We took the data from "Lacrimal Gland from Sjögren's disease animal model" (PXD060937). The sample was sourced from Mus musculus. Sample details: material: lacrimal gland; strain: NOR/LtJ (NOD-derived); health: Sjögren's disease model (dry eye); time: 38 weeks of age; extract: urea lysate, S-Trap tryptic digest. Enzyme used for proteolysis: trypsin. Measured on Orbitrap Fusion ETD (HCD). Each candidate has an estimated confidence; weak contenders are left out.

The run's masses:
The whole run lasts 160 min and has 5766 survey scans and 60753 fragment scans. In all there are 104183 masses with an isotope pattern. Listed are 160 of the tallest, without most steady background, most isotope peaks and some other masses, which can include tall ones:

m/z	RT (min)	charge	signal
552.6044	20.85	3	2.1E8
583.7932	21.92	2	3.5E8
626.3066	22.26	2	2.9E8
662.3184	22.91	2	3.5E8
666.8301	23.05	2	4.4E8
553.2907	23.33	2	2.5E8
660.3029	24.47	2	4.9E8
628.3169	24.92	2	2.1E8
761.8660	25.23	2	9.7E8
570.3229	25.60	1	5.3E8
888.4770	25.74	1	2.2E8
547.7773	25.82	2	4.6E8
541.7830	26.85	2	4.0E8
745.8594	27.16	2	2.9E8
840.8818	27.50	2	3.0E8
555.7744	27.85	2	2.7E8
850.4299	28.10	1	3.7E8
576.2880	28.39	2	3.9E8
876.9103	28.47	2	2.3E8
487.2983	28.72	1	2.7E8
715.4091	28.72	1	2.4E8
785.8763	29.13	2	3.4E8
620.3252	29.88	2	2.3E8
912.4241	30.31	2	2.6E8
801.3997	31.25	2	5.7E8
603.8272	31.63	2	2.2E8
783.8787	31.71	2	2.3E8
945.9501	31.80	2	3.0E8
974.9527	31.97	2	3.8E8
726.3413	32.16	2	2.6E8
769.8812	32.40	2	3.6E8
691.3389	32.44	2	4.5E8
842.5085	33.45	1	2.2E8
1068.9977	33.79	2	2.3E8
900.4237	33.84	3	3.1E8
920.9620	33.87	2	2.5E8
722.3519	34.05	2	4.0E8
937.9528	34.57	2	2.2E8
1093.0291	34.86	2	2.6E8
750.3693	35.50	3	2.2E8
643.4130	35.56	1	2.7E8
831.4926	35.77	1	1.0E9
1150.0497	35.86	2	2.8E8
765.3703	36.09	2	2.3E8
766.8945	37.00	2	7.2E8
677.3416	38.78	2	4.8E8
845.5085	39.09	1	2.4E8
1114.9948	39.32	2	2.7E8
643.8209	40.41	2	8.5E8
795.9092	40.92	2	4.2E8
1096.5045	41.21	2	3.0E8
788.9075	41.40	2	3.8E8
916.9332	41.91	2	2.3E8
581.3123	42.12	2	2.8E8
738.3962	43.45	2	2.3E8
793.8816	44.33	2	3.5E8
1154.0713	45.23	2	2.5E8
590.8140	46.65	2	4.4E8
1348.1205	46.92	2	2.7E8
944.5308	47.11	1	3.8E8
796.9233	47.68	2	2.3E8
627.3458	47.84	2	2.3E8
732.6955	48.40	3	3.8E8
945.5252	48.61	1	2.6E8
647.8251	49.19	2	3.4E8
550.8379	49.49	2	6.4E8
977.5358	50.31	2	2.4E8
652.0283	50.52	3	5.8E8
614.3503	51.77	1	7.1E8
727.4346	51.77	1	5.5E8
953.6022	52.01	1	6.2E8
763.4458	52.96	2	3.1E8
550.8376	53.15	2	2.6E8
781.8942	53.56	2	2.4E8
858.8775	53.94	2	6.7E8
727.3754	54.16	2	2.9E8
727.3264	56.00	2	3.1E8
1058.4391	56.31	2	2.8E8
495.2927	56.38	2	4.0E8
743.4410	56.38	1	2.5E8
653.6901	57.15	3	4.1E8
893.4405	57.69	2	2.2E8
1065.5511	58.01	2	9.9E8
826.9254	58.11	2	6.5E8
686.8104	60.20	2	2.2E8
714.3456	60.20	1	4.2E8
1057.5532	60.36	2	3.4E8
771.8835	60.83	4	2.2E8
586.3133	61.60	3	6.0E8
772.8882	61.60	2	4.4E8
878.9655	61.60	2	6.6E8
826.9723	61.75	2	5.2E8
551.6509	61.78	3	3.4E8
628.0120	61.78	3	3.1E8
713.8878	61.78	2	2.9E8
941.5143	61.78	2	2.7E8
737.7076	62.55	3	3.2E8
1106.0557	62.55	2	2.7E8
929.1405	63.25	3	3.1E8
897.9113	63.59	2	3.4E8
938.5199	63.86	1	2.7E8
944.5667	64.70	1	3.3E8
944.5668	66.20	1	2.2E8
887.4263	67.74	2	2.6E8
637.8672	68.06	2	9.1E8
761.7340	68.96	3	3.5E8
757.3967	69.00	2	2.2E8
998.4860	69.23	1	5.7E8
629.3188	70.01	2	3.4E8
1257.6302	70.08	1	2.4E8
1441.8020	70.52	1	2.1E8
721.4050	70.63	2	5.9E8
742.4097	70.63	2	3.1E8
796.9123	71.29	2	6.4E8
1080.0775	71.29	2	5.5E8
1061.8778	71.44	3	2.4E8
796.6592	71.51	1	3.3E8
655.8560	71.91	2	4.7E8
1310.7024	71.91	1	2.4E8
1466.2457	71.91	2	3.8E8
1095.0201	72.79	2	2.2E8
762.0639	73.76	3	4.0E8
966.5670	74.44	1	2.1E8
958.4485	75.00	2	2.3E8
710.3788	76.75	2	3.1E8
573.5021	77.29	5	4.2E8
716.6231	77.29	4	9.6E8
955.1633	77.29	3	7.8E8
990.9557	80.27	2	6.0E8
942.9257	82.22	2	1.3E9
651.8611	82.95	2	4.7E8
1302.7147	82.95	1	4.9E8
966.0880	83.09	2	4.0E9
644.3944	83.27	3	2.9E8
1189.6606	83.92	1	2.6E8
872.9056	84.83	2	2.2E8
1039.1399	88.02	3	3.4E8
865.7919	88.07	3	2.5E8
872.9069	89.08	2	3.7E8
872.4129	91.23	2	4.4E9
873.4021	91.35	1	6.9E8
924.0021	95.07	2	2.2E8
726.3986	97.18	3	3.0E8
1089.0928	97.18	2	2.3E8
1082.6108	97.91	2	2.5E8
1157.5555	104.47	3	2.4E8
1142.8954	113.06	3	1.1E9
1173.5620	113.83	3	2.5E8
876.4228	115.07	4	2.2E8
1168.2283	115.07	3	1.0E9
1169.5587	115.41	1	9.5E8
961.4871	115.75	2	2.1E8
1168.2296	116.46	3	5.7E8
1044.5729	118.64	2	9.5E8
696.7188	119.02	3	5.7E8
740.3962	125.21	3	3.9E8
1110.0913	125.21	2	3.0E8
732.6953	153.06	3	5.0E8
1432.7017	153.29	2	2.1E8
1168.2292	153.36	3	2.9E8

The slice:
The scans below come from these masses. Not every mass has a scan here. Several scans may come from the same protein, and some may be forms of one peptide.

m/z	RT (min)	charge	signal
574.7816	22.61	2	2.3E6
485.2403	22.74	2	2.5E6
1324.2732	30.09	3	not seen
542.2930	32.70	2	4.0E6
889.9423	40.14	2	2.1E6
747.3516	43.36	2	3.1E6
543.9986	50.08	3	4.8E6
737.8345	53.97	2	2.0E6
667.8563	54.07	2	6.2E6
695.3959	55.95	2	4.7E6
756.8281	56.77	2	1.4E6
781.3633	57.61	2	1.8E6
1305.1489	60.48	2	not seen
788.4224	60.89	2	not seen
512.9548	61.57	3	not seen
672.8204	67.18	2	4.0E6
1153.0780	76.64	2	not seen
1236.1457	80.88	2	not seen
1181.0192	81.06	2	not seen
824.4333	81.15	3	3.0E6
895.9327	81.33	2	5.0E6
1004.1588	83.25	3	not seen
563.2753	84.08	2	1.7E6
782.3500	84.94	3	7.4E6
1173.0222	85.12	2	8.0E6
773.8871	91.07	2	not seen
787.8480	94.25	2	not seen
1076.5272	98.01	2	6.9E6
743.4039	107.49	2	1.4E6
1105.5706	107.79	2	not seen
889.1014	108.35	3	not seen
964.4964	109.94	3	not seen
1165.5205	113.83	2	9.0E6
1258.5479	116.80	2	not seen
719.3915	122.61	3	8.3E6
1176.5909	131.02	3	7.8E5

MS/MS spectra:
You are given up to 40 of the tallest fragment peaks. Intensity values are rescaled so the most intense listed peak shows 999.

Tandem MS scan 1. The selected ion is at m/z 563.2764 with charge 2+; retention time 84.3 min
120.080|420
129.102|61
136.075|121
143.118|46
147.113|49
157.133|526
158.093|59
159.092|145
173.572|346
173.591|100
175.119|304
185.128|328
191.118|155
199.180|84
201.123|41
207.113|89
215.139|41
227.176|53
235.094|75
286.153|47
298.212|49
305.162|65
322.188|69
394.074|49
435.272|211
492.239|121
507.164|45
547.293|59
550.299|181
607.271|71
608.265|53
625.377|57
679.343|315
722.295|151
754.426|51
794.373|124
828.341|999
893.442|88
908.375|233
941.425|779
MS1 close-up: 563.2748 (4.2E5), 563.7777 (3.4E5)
Possible peptides:
1) ALLC[+45.9877]EDLFR, probability 0.99
Protein: Fatty-acid amide hydrolase 1 (Faah, O08914)
Annotation:
- y(6), 828.34
- y(7), 941.43
- a(2), 157.13
- F immonium, 120.08
- b(2), 185.13
- y(5), 679.34
- y(1), 175.12
- y(3), 435.27
- y(4), 550.30
- int(LL-CO), 199.18
- y(2), 322.19
- y(2)-NH3, 305.16
- y(1)-NH3, 158.09
- int(LL), 227.18
- b(3), 298.21
- int(C[+45.9877]ED), 394.07

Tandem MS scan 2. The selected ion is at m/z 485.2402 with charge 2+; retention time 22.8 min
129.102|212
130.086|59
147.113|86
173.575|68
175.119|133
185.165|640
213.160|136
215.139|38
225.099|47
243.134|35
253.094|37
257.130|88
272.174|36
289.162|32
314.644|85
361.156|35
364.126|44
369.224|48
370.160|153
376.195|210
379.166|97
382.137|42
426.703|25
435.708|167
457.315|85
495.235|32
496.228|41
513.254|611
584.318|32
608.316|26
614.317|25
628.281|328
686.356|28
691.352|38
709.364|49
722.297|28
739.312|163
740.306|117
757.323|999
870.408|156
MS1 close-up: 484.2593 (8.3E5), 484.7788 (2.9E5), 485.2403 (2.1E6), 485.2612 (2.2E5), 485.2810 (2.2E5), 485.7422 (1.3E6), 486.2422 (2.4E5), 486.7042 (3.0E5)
Possible peptides:
1) VIEDHSNR, probability 0.99
Protein: Endoplasmin (Hsp90b1, P08113)
Annotation:
- y(6), 757.32
- a(2), 185.17
- y(4), 513.25
- y(5), 628.28
- y(3), 376.20
- y(7)++, 435.71
- y(6)-H2O, 739.31
- y(7), 870.41
- y(6)-H2O++, 370.16
- b(2), 213.16
- y(1), 175.12
- y(6)++, 379.17
- y(4)++, 257.13
- y(5)++, 314.64
- int(HS), 225.10
- int(EDH-H2O), 364.13
- int(EDH), 382.14
- y(4)-NH3, 496.23
- int(IE-CO), 215.14
- int(DH), 253.09
- int(IE), 243.13
- y(2), 289.16
- y(7)-H2O++, 426.70

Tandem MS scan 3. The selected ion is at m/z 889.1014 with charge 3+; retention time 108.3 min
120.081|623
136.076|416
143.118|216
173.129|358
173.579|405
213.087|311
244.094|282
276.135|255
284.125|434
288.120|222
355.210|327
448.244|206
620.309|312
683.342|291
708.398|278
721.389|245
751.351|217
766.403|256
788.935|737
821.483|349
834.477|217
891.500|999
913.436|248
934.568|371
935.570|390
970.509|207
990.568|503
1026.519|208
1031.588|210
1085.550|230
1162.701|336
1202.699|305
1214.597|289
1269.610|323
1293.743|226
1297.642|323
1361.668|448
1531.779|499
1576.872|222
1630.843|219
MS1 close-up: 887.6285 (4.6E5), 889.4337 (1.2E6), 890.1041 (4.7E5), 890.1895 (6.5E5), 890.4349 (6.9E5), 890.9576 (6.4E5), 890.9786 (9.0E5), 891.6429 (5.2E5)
Possible peptides:
1) AVENPTATEIQDVC[+45.9877]SAVGLNAFLEK, probability 0.90
Protein: Signal recognition particle 19 kDa protein (Q8BZ07)
Annotation:
- y(8), 891.50
- F immonium, 120.08
- y(9), 990.57
- b(12), 1269.61
- y(12), 1297.64
- b(7), 683.34
- b(9), 913.44
- y(6), 721.39
- y(7), 834.48
- a(2), 143.12
- b(10), 1026.52

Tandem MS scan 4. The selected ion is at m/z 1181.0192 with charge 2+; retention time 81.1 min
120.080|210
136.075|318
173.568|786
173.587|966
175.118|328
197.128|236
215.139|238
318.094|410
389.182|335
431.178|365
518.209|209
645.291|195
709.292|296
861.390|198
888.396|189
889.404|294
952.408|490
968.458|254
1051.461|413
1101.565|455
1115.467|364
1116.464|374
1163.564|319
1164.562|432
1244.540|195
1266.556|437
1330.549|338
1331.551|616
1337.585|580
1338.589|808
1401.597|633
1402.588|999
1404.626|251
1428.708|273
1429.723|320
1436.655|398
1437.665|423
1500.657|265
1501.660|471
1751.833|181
Possible peptides:
1) LTESPC[+45.9877]ALVASQYGWSGNM[+15.9949]ER, probability 0.90
Protein: Endoplasmin (Hsp90b1, P08113)
Annotation:
- y(12) M+1, 1402.59
- y(12)-CH4SO M+1, 1338.59
- y(12), 1401.60
- y(12)-CH4SO, 1337.59
- y(8), 952.41
- y(13) M+1, 1501.66
- y(11)-CH4SO, 1266.56
- y(13)-CH4SO M+1, 1437.67
- y(9)-CH4SO, 1051.46
- int(PC[+45.9877]A), 318.09
- y(13)-CH4SO, 1436.66
- y(9) M+1, 1116.46
- int(PC[+45.9877]AL), 431.18
- y(9), 1115.47
- y(11), 1330.55
- y(1), 175.12
- Y immonium, 136.08
- y(6), 709.29
- y(13), 1500.66
- b(2), 215.14
- b(2)-H2O, 197.13
- b(8), 861.39
- y(8)-CH4SO, 888.40

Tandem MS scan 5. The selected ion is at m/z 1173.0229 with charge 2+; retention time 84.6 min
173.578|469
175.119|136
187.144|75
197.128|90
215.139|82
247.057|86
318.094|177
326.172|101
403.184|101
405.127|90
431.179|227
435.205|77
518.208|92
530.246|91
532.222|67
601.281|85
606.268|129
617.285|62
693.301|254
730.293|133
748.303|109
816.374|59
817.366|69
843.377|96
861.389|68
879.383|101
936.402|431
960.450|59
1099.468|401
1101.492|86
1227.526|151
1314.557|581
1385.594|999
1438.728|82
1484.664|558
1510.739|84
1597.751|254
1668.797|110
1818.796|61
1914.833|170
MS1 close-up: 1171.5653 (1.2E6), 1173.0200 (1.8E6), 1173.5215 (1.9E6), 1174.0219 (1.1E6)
Relative to scan 4, this peptide measures about 15.99 Da lighter. Recurring here: scan 4's b(2), b(8) and y(1). Moved by the same mass: that scan's y(6) to 693.30, y(8) to 936.40, y(9) to 1099.47, y(11) to 1314.56, y(12) to 1385.59.
Possible peptides:
1) LTESPC[+45.9877]ALVASQYGWSGNMER, probability 0.99
Protein: Endoplasmin (Hsp90b1, P08113)
Annotation:
- y(12), 1385.59
- y(11), 1314.56
- y(13), 1484.66
- y(8), 936.40
- y(9), 1099.47
- y(6), 693.30
- y(14), 1597.75
- int(PC[+45.9877]AL), 431.18
- int(PC[+45.9877]A), 318.09
- y(17), 1914.83
- y(10), 1227.53
- y(1), 175.12
- b(7)-H2O, 730.29
- y(5), 606.27
- y(15), 1668.80
- b(7), 748.30
- b(3)-H2O, 326.17
- y(7), 879.38
- b(8)-H2O, 843.38
- int(PC[+45.9877]ALV), 530.25
- int(SPC[+45.9877]A), 405.13
- b(2)-H2O, 197.13
- int(PC[+45.9877]), 247.06
- b(2), 215.14
- y(3), 435.21
- a(2), 187.14
- b(8), 861.39
- y(4)-NH3, 532.22
- b(9), 960.45

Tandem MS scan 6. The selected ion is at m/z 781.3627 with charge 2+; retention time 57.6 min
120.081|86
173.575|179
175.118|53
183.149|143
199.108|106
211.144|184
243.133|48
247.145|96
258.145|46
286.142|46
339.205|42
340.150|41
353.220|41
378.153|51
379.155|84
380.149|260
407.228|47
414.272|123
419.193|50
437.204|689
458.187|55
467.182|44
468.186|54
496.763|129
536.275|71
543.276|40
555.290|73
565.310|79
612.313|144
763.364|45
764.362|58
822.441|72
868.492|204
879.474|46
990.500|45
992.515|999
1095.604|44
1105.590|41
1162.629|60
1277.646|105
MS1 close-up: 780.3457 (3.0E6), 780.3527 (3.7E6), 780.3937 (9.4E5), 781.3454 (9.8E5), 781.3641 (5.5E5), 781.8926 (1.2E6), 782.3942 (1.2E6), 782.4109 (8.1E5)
Possible peptides:
1) MADC[+45.9877]GGLPQISQPAK, probability 0.60
Protein: Protein NDRG1 (Ndrg1, Q62433), if the peptide is right
Annotation:
- y(8), 868.49
- y(11), 1095.60

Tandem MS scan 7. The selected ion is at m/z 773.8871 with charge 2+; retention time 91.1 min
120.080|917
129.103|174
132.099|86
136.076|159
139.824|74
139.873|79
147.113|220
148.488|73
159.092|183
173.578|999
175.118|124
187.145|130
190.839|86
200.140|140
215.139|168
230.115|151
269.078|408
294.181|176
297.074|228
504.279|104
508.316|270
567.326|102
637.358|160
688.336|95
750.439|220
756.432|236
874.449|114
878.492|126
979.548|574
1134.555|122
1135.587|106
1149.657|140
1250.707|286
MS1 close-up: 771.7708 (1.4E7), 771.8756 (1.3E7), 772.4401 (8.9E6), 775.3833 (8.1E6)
Possible peptides:
1) FC[+45.9877]TGLTQIETLFK, probability 0.99
Protein: Creatine kinase B-type (Ckb, Q04447)
Annotation:
- F immonium, 120.08
- y(8), 979.55
- a(2), 269.08
- y(11), 1250.71
- y(4), 508.32
- b(2), 297.07
- y(1), 147.11
- y(6), 750.44
- y(2), 294.18
- y(1)-H2O, 129.10
- int(LT), 215.14
- y(5), 637.36
- int(TQ), 230.12
- y(10), 1149.66
- int(LT-CO), 187.15
- y(7), 878.49

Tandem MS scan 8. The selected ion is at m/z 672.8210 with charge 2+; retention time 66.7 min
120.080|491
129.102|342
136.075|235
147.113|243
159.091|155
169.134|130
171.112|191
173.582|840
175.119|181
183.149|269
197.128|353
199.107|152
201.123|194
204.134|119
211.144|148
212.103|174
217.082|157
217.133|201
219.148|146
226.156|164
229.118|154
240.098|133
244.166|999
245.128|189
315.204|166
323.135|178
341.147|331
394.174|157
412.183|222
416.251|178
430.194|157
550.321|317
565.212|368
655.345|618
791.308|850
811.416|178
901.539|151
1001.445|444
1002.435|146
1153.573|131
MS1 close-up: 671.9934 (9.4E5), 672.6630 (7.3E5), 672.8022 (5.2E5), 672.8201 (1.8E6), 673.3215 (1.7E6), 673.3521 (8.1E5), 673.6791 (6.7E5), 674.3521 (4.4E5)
Possible peptides:
1) VPFPIPEPDGC[+45.9877]K, probability 0.90
Protein: NPC intracellular cholesterol transporter 2 (Npc2, Q9Z0J0)
Annotation:
- y(7), 791.31
- F immonium, 120.08
- y(9), 1001.45
- y(5), 565.21
- b(2), 197.13
- y(1)-H2O, 129.10
- y(1), 147.11
- a(2), 169.13

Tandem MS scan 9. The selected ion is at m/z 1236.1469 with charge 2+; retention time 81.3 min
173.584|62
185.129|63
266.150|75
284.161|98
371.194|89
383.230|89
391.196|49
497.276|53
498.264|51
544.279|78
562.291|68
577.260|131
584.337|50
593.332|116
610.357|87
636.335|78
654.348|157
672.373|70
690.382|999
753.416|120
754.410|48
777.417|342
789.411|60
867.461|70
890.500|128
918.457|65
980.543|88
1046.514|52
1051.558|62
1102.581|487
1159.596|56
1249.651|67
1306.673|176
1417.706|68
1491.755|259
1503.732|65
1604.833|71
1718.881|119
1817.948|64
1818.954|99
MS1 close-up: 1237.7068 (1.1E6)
Possible peptides:
1) LAADPSVVNLGQGFPDISPPSYVK, probability 0.99
Protein: Kynurenine--oxoglutarate transaminase 3 (Kyat3, Q71RI9)
Annotation:
- y(6), 690.38
- y(10), 1102.58
- y(7), 777.42
- y(14), 1491.76
- y(12), 1306.67
- b(7), 654.35
- y(8), 890.50
- b(8), 753.42
- y(16), 1718.88
- y(5), 593.33
- y(17) M+1, 1818.95
- int(PSV), 284.16
- b(4), 371.19
- int(PSVV), 383.23
- b(10), 980.54
- int(PSVVNL), 610.36
- int(PPSYV), 544.28
- b(7)-H2O, 636.34
- int(PSV-H2O), 266.15
- y(15), 1604.83
- b(9), 867.46
- y(6)-H2O, 672.37
- y(13)-NH3, 1417.71
- y(11), 1249.65
- y(17), 1817.95
- b(2), 185.13
- int(PSVVN), 497.28

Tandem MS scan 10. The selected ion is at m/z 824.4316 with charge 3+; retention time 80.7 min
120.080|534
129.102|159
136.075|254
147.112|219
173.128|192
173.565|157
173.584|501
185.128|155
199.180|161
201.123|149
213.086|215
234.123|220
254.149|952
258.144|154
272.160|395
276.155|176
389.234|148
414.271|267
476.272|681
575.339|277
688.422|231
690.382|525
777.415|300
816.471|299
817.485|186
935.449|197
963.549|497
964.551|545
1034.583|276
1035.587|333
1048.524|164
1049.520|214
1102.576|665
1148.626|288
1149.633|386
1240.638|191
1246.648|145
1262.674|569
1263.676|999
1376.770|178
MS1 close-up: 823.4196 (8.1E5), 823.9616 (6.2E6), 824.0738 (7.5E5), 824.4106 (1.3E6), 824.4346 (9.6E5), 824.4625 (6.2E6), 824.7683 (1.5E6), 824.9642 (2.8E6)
Same neutral mass as scan 9, at another charge. Shared peaks include scan 9's b(2), y(6), y(7) and y(10).
Possible peptides:
1) LAADPSVVNLGQGFPDISPPSYVK, probability 0.60
Protein: Kynurenine--oxoglutarate transaminase 3 (Kyat3, Q71RI9), if the peptide is right
Annotation:
- y(10), 1102.58
- F immonium, 120.08
- y(6), 690.38
- y(7), 777.42
- Y immonium, 136.08
- y(1), 147.11
- y(1)-H2O, 129.10
- b(2), 185.13
Probably mixed in: ASLINNAFQLVSIEK/2 at m/z 823.96, with b(3) 272.16, y(2) 276.16, y(4) 476.27, y(5) 575.34, y(6) 688.42, y(8) 963.55, y(9) 1034.58, y(10) 1148.63, y(11) 1262.67

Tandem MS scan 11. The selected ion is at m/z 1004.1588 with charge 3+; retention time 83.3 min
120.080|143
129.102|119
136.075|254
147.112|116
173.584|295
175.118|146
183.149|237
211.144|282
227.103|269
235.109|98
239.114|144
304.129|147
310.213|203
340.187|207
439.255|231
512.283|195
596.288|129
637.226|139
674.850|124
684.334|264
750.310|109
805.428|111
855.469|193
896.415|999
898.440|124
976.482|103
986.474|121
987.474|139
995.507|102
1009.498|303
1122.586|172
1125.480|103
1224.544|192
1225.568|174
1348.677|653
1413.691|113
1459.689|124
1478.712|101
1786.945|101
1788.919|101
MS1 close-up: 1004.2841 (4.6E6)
Possible peptides:
1) YASIC[+45.9877]QQN[+0.9840]GIVPIVEPEILPDGDHDLK, probability 0.75
2) YASIC[+45.9877]QQ[+0.9840]NGIVPIVEPEILPDGDHDLK, probability 0.05
3) YASIC[+45.9877]Q[+0.9840]QNGIVPIVEPEILPDGDHDLK, probability 0.05
Protein: Fructose-bisphosphate aldolase A (Aldoa, P05064) (or a close relative)
Annotation (top candidate):
- y(8), 896.42
- y(12), 1348.68
- y(9), 1009.50
- int(PI), 211.14
- int(EP), 227.10
- y(6), 684.33
- Y immonium, 136.08
- int(PI-CO), 183.15
- int(PIVE), 439.26
- int(PEI), 340.19
- int(IVP), 310.21
- y(4), 512.28
- b(11), 1224.54
- y(10), 1122.59
- b(3)-H2O, 304.13
- int(PDGDHD), 637.23
- y(12)++, 674.85
- y(1)-H2O, 129.10
- y(1), 147.11
- b(10), 1125.48
- y(16), 1786.95
- b(2), 235.11

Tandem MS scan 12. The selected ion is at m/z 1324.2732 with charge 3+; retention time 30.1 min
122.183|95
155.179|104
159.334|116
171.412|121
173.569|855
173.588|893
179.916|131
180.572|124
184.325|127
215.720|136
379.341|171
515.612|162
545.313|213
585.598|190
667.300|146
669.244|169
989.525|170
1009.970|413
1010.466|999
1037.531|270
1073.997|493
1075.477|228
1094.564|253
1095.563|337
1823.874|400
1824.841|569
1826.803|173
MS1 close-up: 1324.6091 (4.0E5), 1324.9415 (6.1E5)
Possible peptides:
1) RLEHSEWESARTPIMGAC[+45.9877]GSQ[+0.9840]EQALLIDLPGHSC[+45.9877]R, probability 0.20
2) RLEHSEWESARTPIMGAC[+45.9877]GSQEQ[+0.9840]ALLIDLPGHSC[+45.9877]R, probability 0.20
3) RLEHSEWESARTPIMGAC[+45.9877]GSQEQALLIDLPGHSC[+45.9877]R at M+1, probability 0.05
Protein: Golgb1 protein (Golgb1, B2RWW2), if the peptide is right
Annotation (top candidate):
- b(15), 1823.87

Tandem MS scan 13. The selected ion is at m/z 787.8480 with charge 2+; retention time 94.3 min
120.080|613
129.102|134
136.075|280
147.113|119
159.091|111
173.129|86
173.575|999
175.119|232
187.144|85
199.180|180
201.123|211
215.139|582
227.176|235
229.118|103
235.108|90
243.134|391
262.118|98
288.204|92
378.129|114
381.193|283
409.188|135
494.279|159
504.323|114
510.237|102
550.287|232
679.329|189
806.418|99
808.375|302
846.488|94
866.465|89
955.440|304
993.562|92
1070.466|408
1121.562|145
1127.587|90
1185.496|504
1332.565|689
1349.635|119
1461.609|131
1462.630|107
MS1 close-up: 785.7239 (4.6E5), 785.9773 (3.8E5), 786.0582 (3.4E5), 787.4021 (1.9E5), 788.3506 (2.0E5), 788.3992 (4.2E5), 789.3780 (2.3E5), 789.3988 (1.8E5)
Possible peptides:
1) IEFDDFEEC[+45.9877]LLR, probability 0.99
Protein: NADH dehydrogenase [ubiquinone] iron-sulfur protein 5 (Ndufs5, Q99LY9)
Annotation:
- y(10), 1332.57
- F immonium, 120.08
- a(2), 215.14
- y(9), 1185.50
- y(8), 1070.47
- b(2), 243.13
- y(7), 955.44
- y(6), 808.38
- int(LL), 227.18
- y(1), 175.12
- y(4), 550.29
- y(5), 679.33
- int(LL-CO), 199.18
- y(11), 1461.61
- int(FDD), 378.13
- y(2), 288.20

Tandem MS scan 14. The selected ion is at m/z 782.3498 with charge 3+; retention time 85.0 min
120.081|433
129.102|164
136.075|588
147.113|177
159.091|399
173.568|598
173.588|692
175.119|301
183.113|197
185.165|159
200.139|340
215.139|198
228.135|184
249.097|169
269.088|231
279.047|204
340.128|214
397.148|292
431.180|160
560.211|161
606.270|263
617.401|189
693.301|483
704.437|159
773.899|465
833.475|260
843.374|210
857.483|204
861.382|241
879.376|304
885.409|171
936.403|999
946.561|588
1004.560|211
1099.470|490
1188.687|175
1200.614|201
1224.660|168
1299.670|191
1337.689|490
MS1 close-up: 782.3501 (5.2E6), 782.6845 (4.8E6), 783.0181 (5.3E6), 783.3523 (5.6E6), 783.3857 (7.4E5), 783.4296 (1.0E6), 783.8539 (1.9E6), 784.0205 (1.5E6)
The same neutral mass as scan 5, at another charge and at about the same time. The peaks in common include scan 5's b(2), b(8), y(1), y(5), y(6), y(7), y(8) and y(9).
Possible peptides:
1) LTESPC[+45.9877]ALVASQYGWSGNMER, probability 0.90
Protein: Endoplasmin (Hsp90b1, P08113)
Annotation:
- y(8), 936.40
- Y immonium, 136.08
- y(9), 1099.47
- y(6), 693.30
- W immonium, 159.09
- y(7), 879.38
- y(1), 175.12
- y(5), 606.27
- b(8), 861.38
- b(8)-H2O, 843.37
- b(2), 215.14
- y(7)-H2O++, 431.18

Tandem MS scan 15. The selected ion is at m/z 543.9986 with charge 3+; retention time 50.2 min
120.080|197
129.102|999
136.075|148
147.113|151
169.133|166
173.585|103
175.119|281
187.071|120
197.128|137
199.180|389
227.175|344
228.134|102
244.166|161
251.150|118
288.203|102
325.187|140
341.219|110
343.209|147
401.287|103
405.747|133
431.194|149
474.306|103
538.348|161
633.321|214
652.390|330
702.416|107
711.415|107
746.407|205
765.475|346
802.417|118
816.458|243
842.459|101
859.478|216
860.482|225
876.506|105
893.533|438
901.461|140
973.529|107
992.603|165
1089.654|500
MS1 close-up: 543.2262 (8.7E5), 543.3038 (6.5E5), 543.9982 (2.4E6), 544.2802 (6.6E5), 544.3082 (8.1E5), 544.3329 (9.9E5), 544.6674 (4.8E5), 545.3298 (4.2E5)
Possible peptides:
1) LKGELPVQINHILR, probability 0.99
Protein: Prominin-2 (Prom2, Q3UUY6)
Annotation:
- y(9), 1089.65
- y(7), 893.53
- y(6), 765.48
- y(5), 652.39
- y(1), 175.12
- y(8), 992.60
- y(4), 538.35
- int(PVQ), 325.19
- int(VQI), 341.22
- y(7)-NH3, 876.51
- y(3), 401.29
- y(2), 288.20

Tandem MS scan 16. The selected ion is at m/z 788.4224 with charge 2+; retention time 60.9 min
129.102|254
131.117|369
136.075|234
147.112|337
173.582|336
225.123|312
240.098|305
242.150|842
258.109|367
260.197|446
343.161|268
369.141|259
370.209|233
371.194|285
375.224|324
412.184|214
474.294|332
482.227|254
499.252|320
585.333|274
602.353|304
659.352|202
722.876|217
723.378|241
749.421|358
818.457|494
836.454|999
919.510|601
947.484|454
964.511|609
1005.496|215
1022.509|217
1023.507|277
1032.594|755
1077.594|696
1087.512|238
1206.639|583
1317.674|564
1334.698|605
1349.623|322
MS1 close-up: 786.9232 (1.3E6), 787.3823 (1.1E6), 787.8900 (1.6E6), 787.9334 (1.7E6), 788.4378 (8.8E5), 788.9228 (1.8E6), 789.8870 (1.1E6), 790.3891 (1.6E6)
Possible peptides:
1) IQQELQSFQVDLK, probability 0.99
Protein: Prominin-2 (Prom2, Q3UUY6)
Annotation:
- y(7), 836.45
- b(2), 242.15
- y(9), 1077.59
- y(8), 964.51
- y(11), 1334.70
- y(10), 1206.64
- y(11)-NH3, 1317.67
- y(8)-NH3, 947.48
- y(2), 260.20
- int(QE), 258.11
- y(6), 749.42
- y(1), 147.11
- y(4), 474.29
- y(3), 375.22
- b(4), 499.25
- b(2)-NH3, 225.12
- int(QE-H2O), 240.10
- y(5), 602.35
- int(QEL), 371.19
- int(QVD), 343.16
- y(1)-H2O, 129.10
- b(4)-NH3, 482.23
- y(12)-H2O++ M+1, 723.38
- b(3), 370.21
- y(12)-H2O++, 722.88

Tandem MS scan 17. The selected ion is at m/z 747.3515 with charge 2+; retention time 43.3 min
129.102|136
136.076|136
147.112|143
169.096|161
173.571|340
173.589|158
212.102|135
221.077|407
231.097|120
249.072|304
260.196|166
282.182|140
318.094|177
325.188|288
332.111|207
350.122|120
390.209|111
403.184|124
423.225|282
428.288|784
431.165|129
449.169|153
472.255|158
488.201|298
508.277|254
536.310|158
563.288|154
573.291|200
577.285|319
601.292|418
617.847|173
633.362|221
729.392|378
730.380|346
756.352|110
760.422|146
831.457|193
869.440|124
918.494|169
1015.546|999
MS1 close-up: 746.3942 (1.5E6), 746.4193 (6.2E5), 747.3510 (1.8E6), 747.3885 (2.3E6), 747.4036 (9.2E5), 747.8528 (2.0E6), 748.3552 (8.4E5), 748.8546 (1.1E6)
Possible peptides:
1) C[+45.9877]VTEPSAGSDVAAIK, probability 0.99
Protein: Medium-chain specific acyl-CoA dehydrogenase, mitochondrial (Acadm, P45952)
Annotation:
- y(11), 1015.55
- a(2), 221.08
- b(2), 249.07
- y(11)++, 508.28
- b(3)-H2O, 332.11
- y(9), 831.46
- y(10), 918.49
- y(2), 260.20
- y(8), 760.42
- y(1), 147.11
- y(1)-H2O, 129.10
- b(3), 350.12

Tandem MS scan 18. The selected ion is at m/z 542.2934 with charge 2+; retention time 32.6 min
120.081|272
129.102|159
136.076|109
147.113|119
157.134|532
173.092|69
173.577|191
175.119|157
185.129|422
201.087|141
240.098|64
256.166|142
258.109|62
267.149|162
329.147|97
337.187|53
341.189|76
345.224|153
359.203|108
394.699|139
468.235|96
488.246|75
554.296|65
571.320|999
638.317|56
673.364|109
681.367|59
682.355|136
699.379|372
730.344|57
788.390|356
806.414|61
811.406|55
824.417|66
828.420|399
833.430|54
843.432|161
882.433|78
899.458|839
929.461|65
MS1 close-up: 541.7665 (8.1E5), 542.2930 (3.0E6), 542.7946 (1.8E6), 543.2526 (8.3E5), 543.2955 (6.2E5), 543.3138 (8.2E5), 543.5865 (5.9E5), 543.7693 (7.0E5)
Possible peptides:
1) ALAEQPEGLR, probability 0.99
Protein: Prominin-2 (Prom2, Q3UUY6)
Annotation:
- y(5), 571.32
- y(8), 899.46
- a(2), 157.13
- b(2), 185.13
- y(7), 828.42
- y(6), 699.38
- y(1), 175.12
- y(3), 345.22
- b(3), 256.17
- int(AE), 201.09
- y(6)-NH3, 682.36
- int(AEQ), 329.15
- y(8)-NH3, 882.43
- y(6)-H2O++, 341.19
- int(AE-CO), 173.09
- y(5)-NH3, 554.30
- int(EQ-H2O), 240.10
- int(EQ), 258.11
- y(6)-H2O, 681.37

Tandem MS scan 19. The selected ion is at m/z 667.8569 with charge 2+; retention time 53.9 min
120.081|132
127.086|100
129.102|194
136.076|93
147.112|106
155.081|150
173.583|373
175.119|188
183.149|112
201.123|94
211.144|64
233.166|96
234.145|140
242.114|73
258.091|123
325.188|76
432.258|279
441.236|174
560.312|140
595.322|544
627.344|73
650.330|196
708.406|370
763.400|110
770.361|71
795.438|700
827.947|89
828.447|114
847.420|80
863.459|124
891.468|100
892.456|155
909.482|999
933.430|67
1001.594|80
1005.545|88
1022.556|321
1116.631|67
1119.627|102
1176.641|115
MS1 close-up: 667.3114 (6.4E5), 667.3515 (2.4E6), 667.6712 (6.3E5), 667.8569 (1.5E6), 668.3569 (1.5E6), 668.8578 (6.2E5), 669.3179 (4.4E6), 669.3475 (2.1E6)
Possible peptides:
1) ASGPLNSLYGTVR, probability 0.99
Protein: Prominin-2 (Prom2, Q3UUY6)
Annotation:
- y(8), 909.48
- y(7), 795.44
- y(5), 595.32
- y(6), 708.41
- y(4), 432.26
- y(1), 175.12
- y(8)-NH3, 892.46
- int(GP), 155.08
- y(10)++, 560.31
- y(11), 1176.64
- int(PL-CO), 183.15
- y(10), 1119.63
- int(GP-CO), 127.09
- y(8)-H2O, 891.47
- int(SL), 201.12
- Y immonium, 136.08
- y(9)-NH3, 1005.55
- int(PLN), 325.19
- int(SGP), 242.11
- int(PL), 211.14

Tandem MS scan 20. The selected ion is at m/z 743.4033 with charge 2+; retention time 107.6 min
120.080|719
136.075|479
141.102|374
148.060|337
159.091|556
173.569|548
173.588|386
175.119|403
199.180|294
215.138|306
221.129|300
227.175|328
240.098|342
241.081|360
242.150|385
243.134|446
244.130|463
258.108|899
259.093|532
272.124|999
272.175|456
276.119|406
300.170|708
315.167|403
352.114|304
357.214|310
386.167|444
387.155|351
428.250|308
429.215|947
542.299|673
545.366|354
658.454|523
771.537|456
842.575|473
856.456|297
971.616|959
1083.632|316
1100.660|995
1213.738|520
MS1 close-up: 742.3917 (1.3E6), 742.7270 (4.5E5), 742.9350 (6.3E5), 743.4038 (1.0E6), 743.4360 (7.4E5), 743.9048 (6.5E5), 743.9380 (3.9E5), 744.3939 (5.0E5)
Possible peptides:
1) LWELINSLLQQE, probability 0.99
Protein: Submaxillary gland androgen-regulated protein 3A (Smr3a, Q61900)
Annotation:
- b(3), 429.22
- y(2)-H2O, 258.11
- b(2), 300.17
- b(4), 542.30
- W immonium, 159.09
- y(2)-NH3, 259.09
- a(2), 272.18
- y(3)-H2O, 386.17
- y(2), 276.12
- int(INS), 315.17
- y(3)-NH3, 387.16
- y(1), 148.06
- int(LINS), 428.25
- b(7), 856.46

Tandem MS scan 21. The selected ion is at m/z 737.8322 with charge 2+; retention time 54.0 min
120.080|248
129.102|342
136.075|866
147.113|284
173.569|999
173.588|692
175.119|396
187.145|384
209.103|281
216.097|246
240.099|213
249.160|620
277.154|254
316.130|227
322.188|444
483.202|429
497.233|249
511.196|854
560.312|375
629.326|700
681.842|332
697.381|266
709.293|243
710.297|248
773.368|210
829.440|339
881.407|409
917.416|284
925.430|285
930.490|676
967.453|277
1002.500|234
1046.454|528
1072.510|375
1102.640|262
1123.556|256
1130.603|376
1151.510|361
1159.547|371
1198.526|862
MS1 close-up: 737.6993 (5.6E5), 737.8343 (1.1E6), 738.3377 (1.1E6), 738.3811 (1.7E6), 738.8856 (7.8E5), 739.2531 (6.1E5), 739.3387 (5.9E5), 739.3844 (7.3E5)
Possible peptides:
1) EWIEC[+45.9877]AHGIGGTR, probability 0.99
Protein: NADH dehydrogenase [ubiquinone] iron-sulfur protein 5 (Ndufs5, Q99LY9)
Annotation:
- y(10), 1046.45
- y(1), 175.12
- y(6), 560.31
- y(11), 1159.55
- y(9), 917.42
- y(7), 697.38
- b(2), 316.13

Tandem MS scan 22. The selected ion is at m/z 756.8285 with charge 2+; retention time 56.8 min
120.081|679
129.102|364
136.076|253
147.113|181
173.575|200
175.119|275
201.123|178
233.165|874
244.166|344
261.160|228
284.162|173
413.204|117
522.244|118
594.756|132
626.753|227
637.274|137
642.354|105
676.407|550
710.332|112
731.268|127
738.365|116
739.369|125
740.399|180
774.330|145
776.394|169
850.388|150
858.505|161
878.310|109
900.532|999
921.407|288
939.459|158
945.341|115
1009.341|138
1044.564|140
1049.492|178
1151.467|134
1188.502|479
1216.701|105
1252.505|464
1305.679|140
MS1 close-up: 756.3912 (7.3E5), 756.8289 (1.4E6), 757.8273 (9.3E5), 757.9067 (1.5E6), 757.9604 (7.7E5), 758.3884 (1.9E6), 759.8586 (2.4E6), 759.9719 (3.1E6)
Possible peptides:
1) FITDDFHDM[+15.9949]MPK, probability 0.50
2) FITDDFHDMM[+15.9949]PK, probability 0.45
Protein: Endoplasmin (Hsp90b1, P08113)
Annotation (top candidate):
- a(2), 233.17
- F immonium, 120.08
- y(10)-CH4SO, 1188.50
- y(10), 1252.51
- y(1)-H2O, 129.10
- y(2), 244.17
- y(7), 921.41
- b(2), 261.16
- y(10)++, 626.75
- y(1), 147.11
- y(6), 774.33
- y(5), 637.27
- y(9), 1151.47
- y(10)-CH4SO++, 594.76
- y(4), 522.24
- y(6)-CH4SO, 710.33

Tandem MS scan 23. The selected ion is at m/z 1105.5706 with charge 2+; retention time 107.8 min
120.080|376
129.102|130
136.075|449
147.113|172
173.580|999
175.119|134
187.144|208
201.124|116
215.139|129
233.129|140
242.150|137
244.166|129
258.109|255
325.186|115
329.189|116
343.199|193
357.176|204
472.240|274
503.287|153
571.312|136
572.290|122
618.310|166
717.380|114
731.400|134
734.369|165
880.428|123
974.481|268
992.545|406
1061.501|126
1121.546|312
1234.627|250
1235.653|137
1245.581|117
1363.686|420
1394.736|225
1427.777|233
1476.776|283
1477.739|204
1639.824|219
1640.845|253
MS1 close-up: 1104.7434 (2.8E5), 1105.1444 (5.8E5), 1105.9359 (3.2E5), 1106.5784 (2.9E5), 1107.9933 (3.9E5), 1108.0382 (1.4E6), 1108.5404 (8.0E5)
Possible peptides:
1) TLQEVYIELFDQIDENLK, probability 0.90
Protein: Erlin-2 (Erlin2, Q8BFZ9) (or a close relative)
Annotation:
- Y immonium, 136.08
- y(11), 1363.69
- F immonium, 120.08
- y(9), 1121.55
- y(12), 1476.78
- b(4), 472.24
- y(8), 974.48
- int(QE), 258.11
- y(10), 1234.63
- y(13), 1639.82
- a(2), 187.14
- int(QEV), 357.18
- b(3), 343.20
- y(1), 147.11
- y(5), 618.31
- b(6), 734.37
- y(4), 503.29
- int(LQ), 242.15
- b(5), 571.31
- y(6), 731.40
- y(1)-H2O, 129.10
- b(2), 215.14
- b(3)-H2O, 325.19

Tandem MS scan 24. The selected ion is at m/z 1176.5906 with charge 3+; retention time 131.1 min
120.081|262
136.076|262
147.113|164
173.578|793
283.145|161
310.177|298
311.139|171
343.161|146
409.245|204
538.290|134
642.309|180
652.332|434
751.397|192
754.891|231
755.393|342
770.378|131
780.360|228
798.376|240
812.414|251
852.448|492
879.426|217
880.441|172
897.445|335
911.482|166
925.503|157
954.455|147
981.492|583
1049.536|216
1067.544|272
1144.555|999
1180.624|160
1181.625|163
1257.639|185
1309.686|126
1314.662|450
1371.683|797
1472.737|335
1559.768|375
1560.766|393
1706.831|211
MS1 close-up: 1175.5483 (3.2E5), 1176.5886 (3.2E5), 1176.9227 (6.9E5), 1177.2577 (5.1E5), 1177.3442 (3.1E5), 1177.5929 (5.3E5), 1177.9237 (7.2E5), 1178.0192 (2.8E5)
Possible peptides:
1) YFTESGLVGLLEQAAELFSTGGLYETVNEVYK, probability 0.99
Protein: Dedicator of cytokinesis protein 8 (Dock8, Q8C147)
Annotation:
- y(9), 1144.56
- y(12), 1371.68
- y(8), 981.49
- y(7), 852.45
- y(11), 1314.66
- y(5), 652.33
- y(14) M+1, 1560.77
- y(14), 1559.77
- y(13), 1472.74
- b(8), 897.45
- y(2), 310.18
- b(10), 1067.54
- Y immonium, 136.08
- F immonium, 120.08
- b(7), 798.38
- b(7)-H2O, 780.36
- b(8)-H2O, 879.43
- b(10)-H2O, 1049.54
- y(15), 1706.83
- y(3), 409.25
- y(6), 751.40
- y(10), 1257.64
- b(2), 311.14
- y(1), 147.11
- b(11) M+1, 1181.63
- a(2), 283.15
- b(11), 1180.62
- b(9), 954.46
- int(VNE), 343.16
- y(4), 538.29
- a(7), 770.38
- b(12), 1309.69

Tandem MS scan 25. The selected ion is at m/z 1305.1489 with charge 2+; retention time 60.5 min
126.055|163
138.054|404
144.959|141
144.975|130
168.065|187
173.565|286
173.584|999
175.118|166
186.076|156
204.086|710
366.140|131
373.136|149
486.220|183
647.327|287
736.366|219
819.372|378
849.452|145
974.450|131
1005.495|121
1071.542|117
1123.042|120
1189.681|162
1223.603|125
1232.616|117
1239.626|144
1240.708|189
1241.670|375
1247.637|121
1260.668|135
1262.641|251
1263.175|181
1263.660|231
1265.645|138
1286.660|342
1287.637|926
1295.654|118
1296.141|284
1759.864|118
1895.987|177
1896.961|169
Possible peptides:
1) DEQLLHLSSELESSHNQVQSISK at M+1, probability 0.90
Protein: Golgb1 protein (Golgb1, B2RWW2)
Annotation:
- p-NH3++, 1296.14
- b(6), 736.37
- b(4), 486.22
- b(3), 373.14
- b(7), 849.45
- b(11), 1265.65
- b(17)++, 974.45
- b(11)-H2O, 1247.64
- y(18)++, 1005.50
- b(20)-NH3++, 1123.04
- y(16), 1759.86
- p-H2O++, 1295.65

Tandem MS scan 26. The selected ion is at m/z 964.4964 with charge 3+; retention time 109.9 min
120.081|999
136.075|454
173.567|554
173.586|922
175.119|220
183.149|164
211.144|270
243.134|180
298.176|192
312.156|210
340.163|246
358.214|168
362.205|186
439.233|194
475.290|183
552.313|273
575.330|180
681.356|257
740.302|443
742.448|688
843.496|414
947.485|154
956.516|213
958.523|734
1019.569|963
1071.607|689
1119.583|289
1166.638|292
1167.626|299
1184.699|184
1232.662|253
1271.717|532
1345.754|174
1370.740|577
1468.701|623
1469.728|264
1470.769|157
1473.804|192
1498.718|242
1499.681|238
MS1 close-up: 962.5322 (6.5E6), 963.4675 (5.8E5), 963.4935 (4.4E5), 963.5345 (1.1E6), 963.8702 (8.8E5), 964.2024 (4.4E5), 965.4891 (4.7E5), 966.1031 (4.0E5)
Possible peptides:
1) FMC[+45.9877]AQLPNQVLESISIIDTPGILSGAK, probability 0.90
Protein: EH domain-containing protein 2 (Ehd2, Q8BH64)
Annotation:
- F immonium, 120.08
- y(20)-NH3++, 1019.57
- y(10), 958.52
- y(11), 1071.61
- y(8), 742.45
- y(13), 1271.72
- b(6), 740.30
- y(9), 843.50
- int(PNQVL), 552.31
- int(LP), 211.14
- int(PNQVLE), 681.36
- int(PNQ), 340.16
- int(PNQV), 439.23
- y(4), 362.21
- y(12), 1184.70
- y(5), 475.29
- int(LE), 243.13
- int(LP-CO), 183.15

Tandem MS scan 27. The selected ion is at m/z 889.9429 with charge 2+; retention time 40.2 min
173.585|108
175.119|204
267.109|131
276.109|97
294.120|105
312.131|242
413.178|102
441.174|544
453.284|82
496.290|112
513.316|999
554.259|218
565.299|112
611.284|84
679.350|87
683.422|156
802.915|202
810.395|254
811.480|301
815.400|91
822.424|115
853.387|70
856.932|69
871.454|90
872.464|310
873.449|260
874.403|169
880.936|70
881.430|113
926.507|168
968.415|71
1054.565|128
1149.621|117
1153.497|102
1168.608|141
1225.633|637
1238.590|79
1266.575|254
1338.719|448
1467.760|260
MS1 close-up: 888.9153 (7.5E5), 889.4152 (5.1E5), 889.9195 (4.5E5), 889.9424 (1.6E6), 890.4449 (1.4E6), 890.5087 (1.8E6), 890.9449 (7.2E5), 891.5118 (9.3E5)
Possible peptides:
1) SSHELGNQDQGIPQLR, probability 0.99
Protein: GTPase IMAP family member 4 (Gimap4, Q99JY3)
Annotation:
- y(4), 513.32
- y(11), 1225.63
- b(4), 441.17
- y(12), 1338.72
- y(7), 811.48
- y(13), 1467.76
- b(12), 1266.58
- b(3), 312.13
- b(5), 554.26
- y(1), 175.12
- y(14)++, 802.92
- y(8), 926.51
- y(6), 683.42
- y(10), 1168.61
- int(HE), 267.11
- y(9), 1054.57
- p-NH3++, 881.43
- y(4)-NH3, 496.29
- b(3)-H2O, 294.12
- b(11), 1153.50
- a(4), 413.18
- b(6), 611.28
- b(9), 968.42
- b(8), 853.39
- p-H2O++, 880.94

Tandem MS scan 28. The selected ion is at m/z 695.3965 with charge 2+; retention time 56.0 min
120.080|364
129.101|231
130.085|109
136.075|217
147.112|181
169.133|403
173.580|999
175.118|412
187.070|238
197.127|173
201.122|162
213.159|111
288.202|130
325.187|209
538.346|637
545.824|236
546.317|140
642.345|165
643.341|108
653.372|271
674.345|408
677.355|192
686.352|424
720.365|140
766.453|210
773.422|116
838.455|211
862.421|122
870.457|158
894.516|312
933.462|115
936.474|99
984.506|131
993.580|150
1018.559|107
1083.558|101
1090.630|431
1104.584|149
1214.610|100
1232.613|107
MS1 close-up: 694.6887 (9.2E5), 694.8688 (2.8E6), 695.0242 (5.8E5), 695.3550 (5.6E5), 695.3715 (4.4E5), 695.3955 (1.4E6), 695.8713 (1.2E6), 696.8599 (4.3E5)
Against scan 15, this peptide measures about 240.20 Da lighter. The peaks in common include scan 15's y(1), y(2) and y(4).
Possible peptides:
1) GELPVQIN[+0.9840]HILR, probability 0.99
Protein: Prominin-2 (Prom2, Q3UUY6)
Annotation:
- y(4), 538.35
- y(9), 1090.63
- y(1), 175.12
- y(7), 894.52
- y(5), 653.37
- b(2), 187.07
- y(9)++, 545.82
- y(6), 766.45
- int(PVQ), 325.19
- y(8), 993.58
- y(2), 288.20

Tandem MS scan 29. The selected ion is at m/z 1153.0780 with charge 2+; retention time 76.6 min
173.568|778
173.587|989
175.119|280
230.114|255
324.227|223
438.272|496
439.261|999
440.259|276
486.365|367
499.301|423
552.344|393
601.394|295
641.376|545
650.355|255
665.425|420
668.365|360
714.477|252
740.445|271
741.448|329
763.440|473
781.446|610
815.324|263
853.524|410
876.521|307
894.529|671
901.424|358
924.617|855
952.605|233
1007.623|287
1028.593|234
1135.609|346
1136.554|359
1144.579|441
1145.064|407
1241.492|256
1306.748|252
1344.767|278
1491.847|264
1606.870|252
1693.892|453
Possible peptides:
1) TGSETHSDFYDIVLVAAPLNR, probability 0.90
Protein: Prenylcysteine oxidase 1 (Pcyox1, Q9CQF9)
Annotation:
- y(6), 641.38
- p-NH3++, 1144.58
- y(4), 499.30
- y(8), 853.52
- y(1), 175.12
- y(7), 740.45
- b(8), 815.32
- y(9), 952.61

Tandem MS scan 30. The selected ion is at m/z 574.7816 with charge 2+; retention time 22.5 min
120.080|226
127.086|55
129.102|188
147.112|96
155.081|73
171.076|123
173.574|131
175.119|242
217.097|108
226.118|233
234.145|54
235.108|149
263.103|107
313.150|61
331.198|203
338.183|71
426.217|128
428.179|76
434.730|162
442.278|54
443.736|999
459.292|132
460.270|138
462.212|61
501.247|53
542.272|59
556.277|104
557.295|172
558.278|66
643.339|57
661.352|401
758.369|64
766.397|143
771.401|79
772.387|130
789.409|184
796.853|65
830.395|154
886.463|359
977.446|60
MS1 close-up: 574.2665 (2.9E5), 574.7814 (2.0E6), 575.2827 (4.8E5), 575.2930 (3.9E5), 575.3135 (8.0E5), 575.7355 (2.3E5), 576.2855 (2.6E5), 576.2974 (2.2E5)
Possible peptides:
1) FDPQSDKPSK, probability 0.99
Protein: Actin-related protein 2/3 complex subunit 3 (Arpc3, Q9JM76)
Annotation:
- y(8)++, 443.74
- y(6), 661.35
- y(8), 886.46
- int(PQ), 226.12
- F immonium, 120.08
- y(3), 331.20
- y(1)-H2O, 129.10
- y(7), 789.41
- y(5)-NH3, 557.30
- y(8)-H2O++, 434.73
- a(2), 235.11
- y(4), 459.29
- y(7)-NH3, 772.39
- b(2), 263.10
- int(PQSDK), 556.28
- y(1), 147.11
- y(7)-H2O, 771.40
- int(DPQS), 428.18
- int(PQS), 313.15
- y(6)-H2O, 643.34
- y(2), 234.15
- y(9)++, 501.25

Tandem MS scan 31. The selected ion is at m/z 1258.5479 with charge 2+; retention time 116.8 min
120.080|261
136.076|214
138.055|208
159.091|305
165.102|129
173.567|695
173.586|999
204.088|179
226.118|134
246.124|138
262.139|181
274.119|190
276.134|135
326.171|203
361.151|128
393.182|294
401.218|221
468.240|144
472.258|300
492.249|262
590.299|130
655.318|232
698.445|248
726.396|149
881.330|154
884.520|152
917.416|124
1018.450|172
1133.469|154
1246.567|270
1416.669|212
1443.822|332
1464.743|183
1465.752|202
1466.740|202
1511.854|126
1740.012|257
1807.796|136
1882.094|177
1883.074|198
Possible peptides:
1) SWSYGQFEDGILDTC[+45.9877]LYVMDK, probability 0.99
Protein: Coagulation factor XIII A chain (F13a1, Q8BH61)
Annotation:
- W immonium, 159.09
- y(3), 393.18
- y(10), 1246.57
- y(4), 492.25
- F immonium, 120.08
- y(5), 655.32
- Y immonium, 136.08
- y(12), 1416.67
- b(2), 274.12
- y(2), 262.14
- y(8), 1018.45
- y(9), 1133.47
- a(2), 246.12
- y(15), 1807.80
- b(3), 361.15

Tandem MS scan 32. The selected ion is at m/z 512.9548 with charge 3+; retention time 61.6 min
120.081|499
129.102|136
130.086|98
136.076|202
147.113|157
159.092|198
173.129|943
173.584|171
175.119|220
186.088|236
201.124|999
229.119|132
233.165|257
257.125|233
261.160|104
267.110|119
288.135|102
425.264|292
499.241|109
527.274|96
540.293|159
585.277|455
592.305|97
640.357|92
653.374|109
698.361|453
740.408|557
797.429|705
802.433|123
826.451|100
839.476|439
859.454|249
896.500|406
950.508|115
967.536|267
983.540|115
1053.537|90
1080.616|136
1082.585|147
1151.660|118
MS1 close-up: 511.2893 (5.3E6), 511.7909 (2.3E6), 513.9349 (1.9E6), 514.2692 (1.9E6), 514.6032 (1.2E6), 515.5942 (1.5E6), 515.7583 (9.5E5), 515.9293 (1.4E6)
Possible peptides:
1) SLGQALQVSIDHLR, probability 0.99
Protein: Prominin-2 (Prom2, Q3UUY6)
Annotation:
- b(2), 201.12
- a(2), 173.13
- y(6), 740.41
- y(7), 839.48
- y(3), 425.26
- y(8), 967.54
- int(GQ), 186.09
- int(GQA), 257.13
- y(1), 175.12
- y(4), 540.29
- y(9), 1080.62
- int(ID), 229.12
- y(10), 1151.66
- y(8)-NH3, 950.51
- y(5), 653.37
- y(11)++, 640.36

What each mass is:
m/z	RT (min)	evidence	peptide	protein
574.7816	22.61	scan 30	FDPQSDKPSK	Arpc3
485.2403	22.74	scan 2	VIEDHSNR	Hsp90b1
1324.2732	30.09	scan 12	RLEHSEWESARTPIMGAC[+45.9877]GSQ[+0.9840]EQALLIDLPGHSC[+45.9877]R (only a guess)	Golgb1, if the peptide is right
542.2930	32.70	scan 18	ALAEQPEGLR	Prom2
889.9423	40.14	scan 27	SSHELGNQDQGIPQLR	Gimap4
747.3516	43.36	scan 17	C[+45.9877]VTEPSAGSDVAAIK	Acadm
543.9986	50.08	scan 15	LKGELPVQINHILR	Prom2
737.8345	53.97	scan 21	EWIEC[+45.9877]AHGIGGTR	Ndufs5
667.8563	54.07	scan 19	ASGPLNSLYGTVR	Prom2
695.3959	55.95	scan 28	GELPVQIN[+0.9840]HILR	Prom2
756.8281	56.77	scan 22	FITDDFHDM[+15.9949]MPK (site uncertain)	Hsp90b1
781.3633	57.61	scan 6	MADC[+45.9877]GGLPQISQPAK (uncertain)	Ndrg1, if the peptide is right
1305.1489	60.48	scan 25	DEQLLHLSSELESSHNQVQSISK at M+1	Golgb1
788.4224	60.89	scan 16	IQQELQSFQVDLK	Prom2
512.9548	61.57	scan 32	SLGQALQVSIDHLR	Prom2
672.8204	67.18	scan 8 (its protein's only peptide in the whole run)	VPFPIPEPDGC[+45.9877]K	Npc2 (rests on one peptide)
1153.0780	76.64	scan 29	TGSETHSDFYDIVLVAAPLNR	Pcyox1
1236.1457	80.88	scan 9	LAADPSVVNLGQGFPDISPPSYVK	Kyat3
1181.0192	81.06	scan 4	LTESPC[+45.9877]ALVASQYGWSGNM[+15.9949]ER	Hsp90b1
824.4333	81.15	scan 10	LAADPSVVNLGQGFPDISPPSYVK (uncertain)	Kyat3, if the peptide is right
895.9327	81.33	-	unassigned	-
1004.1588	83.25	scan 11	YASIC[+45.9877]QQN[+0.9840]GIVPIVEPEILPDGDHDLK (site uncertain)	Aldoa (or a close relative)
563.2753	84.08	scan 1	ALLC[+45.9877]EDLFR	Faah
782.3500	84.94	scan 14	LTESPC[+45.9877]ALVASQYGWSGNMER	Hsp90b1
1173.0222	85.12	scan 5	LTESPC[+45.9877]ALVASQYGWSGNMER	Hsp90b1
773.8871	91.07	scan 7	FC[+45.9877]TGLTQIETLFK	Ckb
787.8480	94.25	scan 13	IEFDDFEEC[+45.9877]LLR	Ndufs5
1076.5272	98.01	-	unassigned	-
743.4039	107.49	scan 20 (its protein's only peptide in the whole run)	LWELINSLLQQE	Smr3a (rests on one peptide)
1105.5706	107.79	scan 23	TLQEVYIELFDQIDENLK	Erlin2 (or a close relative)
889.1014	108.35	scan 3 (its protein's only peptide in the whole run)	AVENPTATEIQDVC[+45.9877]SAVGLNAFLEK	Signal recognition particle 19 kDa protein (Q8BZ07) (rests on one peptide)
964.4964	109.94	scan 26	FMC[+45.9877]AQLPNQVLESISIIDTPGILSGAK	Ehd2
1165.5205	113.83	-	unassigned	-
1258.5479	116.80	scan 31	SWSYGQFEDGILDTC[+45.9877]LYVMDK	F13a1
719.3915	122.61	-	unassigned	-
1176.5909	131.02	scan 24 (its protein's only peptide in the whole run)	YFTESGLVGLLEQAAELFSTGGLYETVNEVYK	Dock8 (rests on one peptide)

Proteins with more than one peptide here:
- Scans 2, 4, 5, 14 and 22: 3 peptides of Endoplasmin (Hsp90b1, P08113). These scans cover residues 417-428, 496-503 and 640-660 of its 802 residues.
- Scans 13 and 21: 2 peptides of NADH dehydrogenase [ubiquinone] iron-sulfur protein 5 (Ndufs5, Q99LY9). These scans cover residues 39-51 and 58-69 of its 106 residues.
- Scans 15, 16, 18, 19, 28 and 32: 6 peptides of Prominin-2 (Prom2, Q3UUY6). These scans cover residues 56-68, 254-267, 377-386, 582-594 and 712-725 of its 835 residues.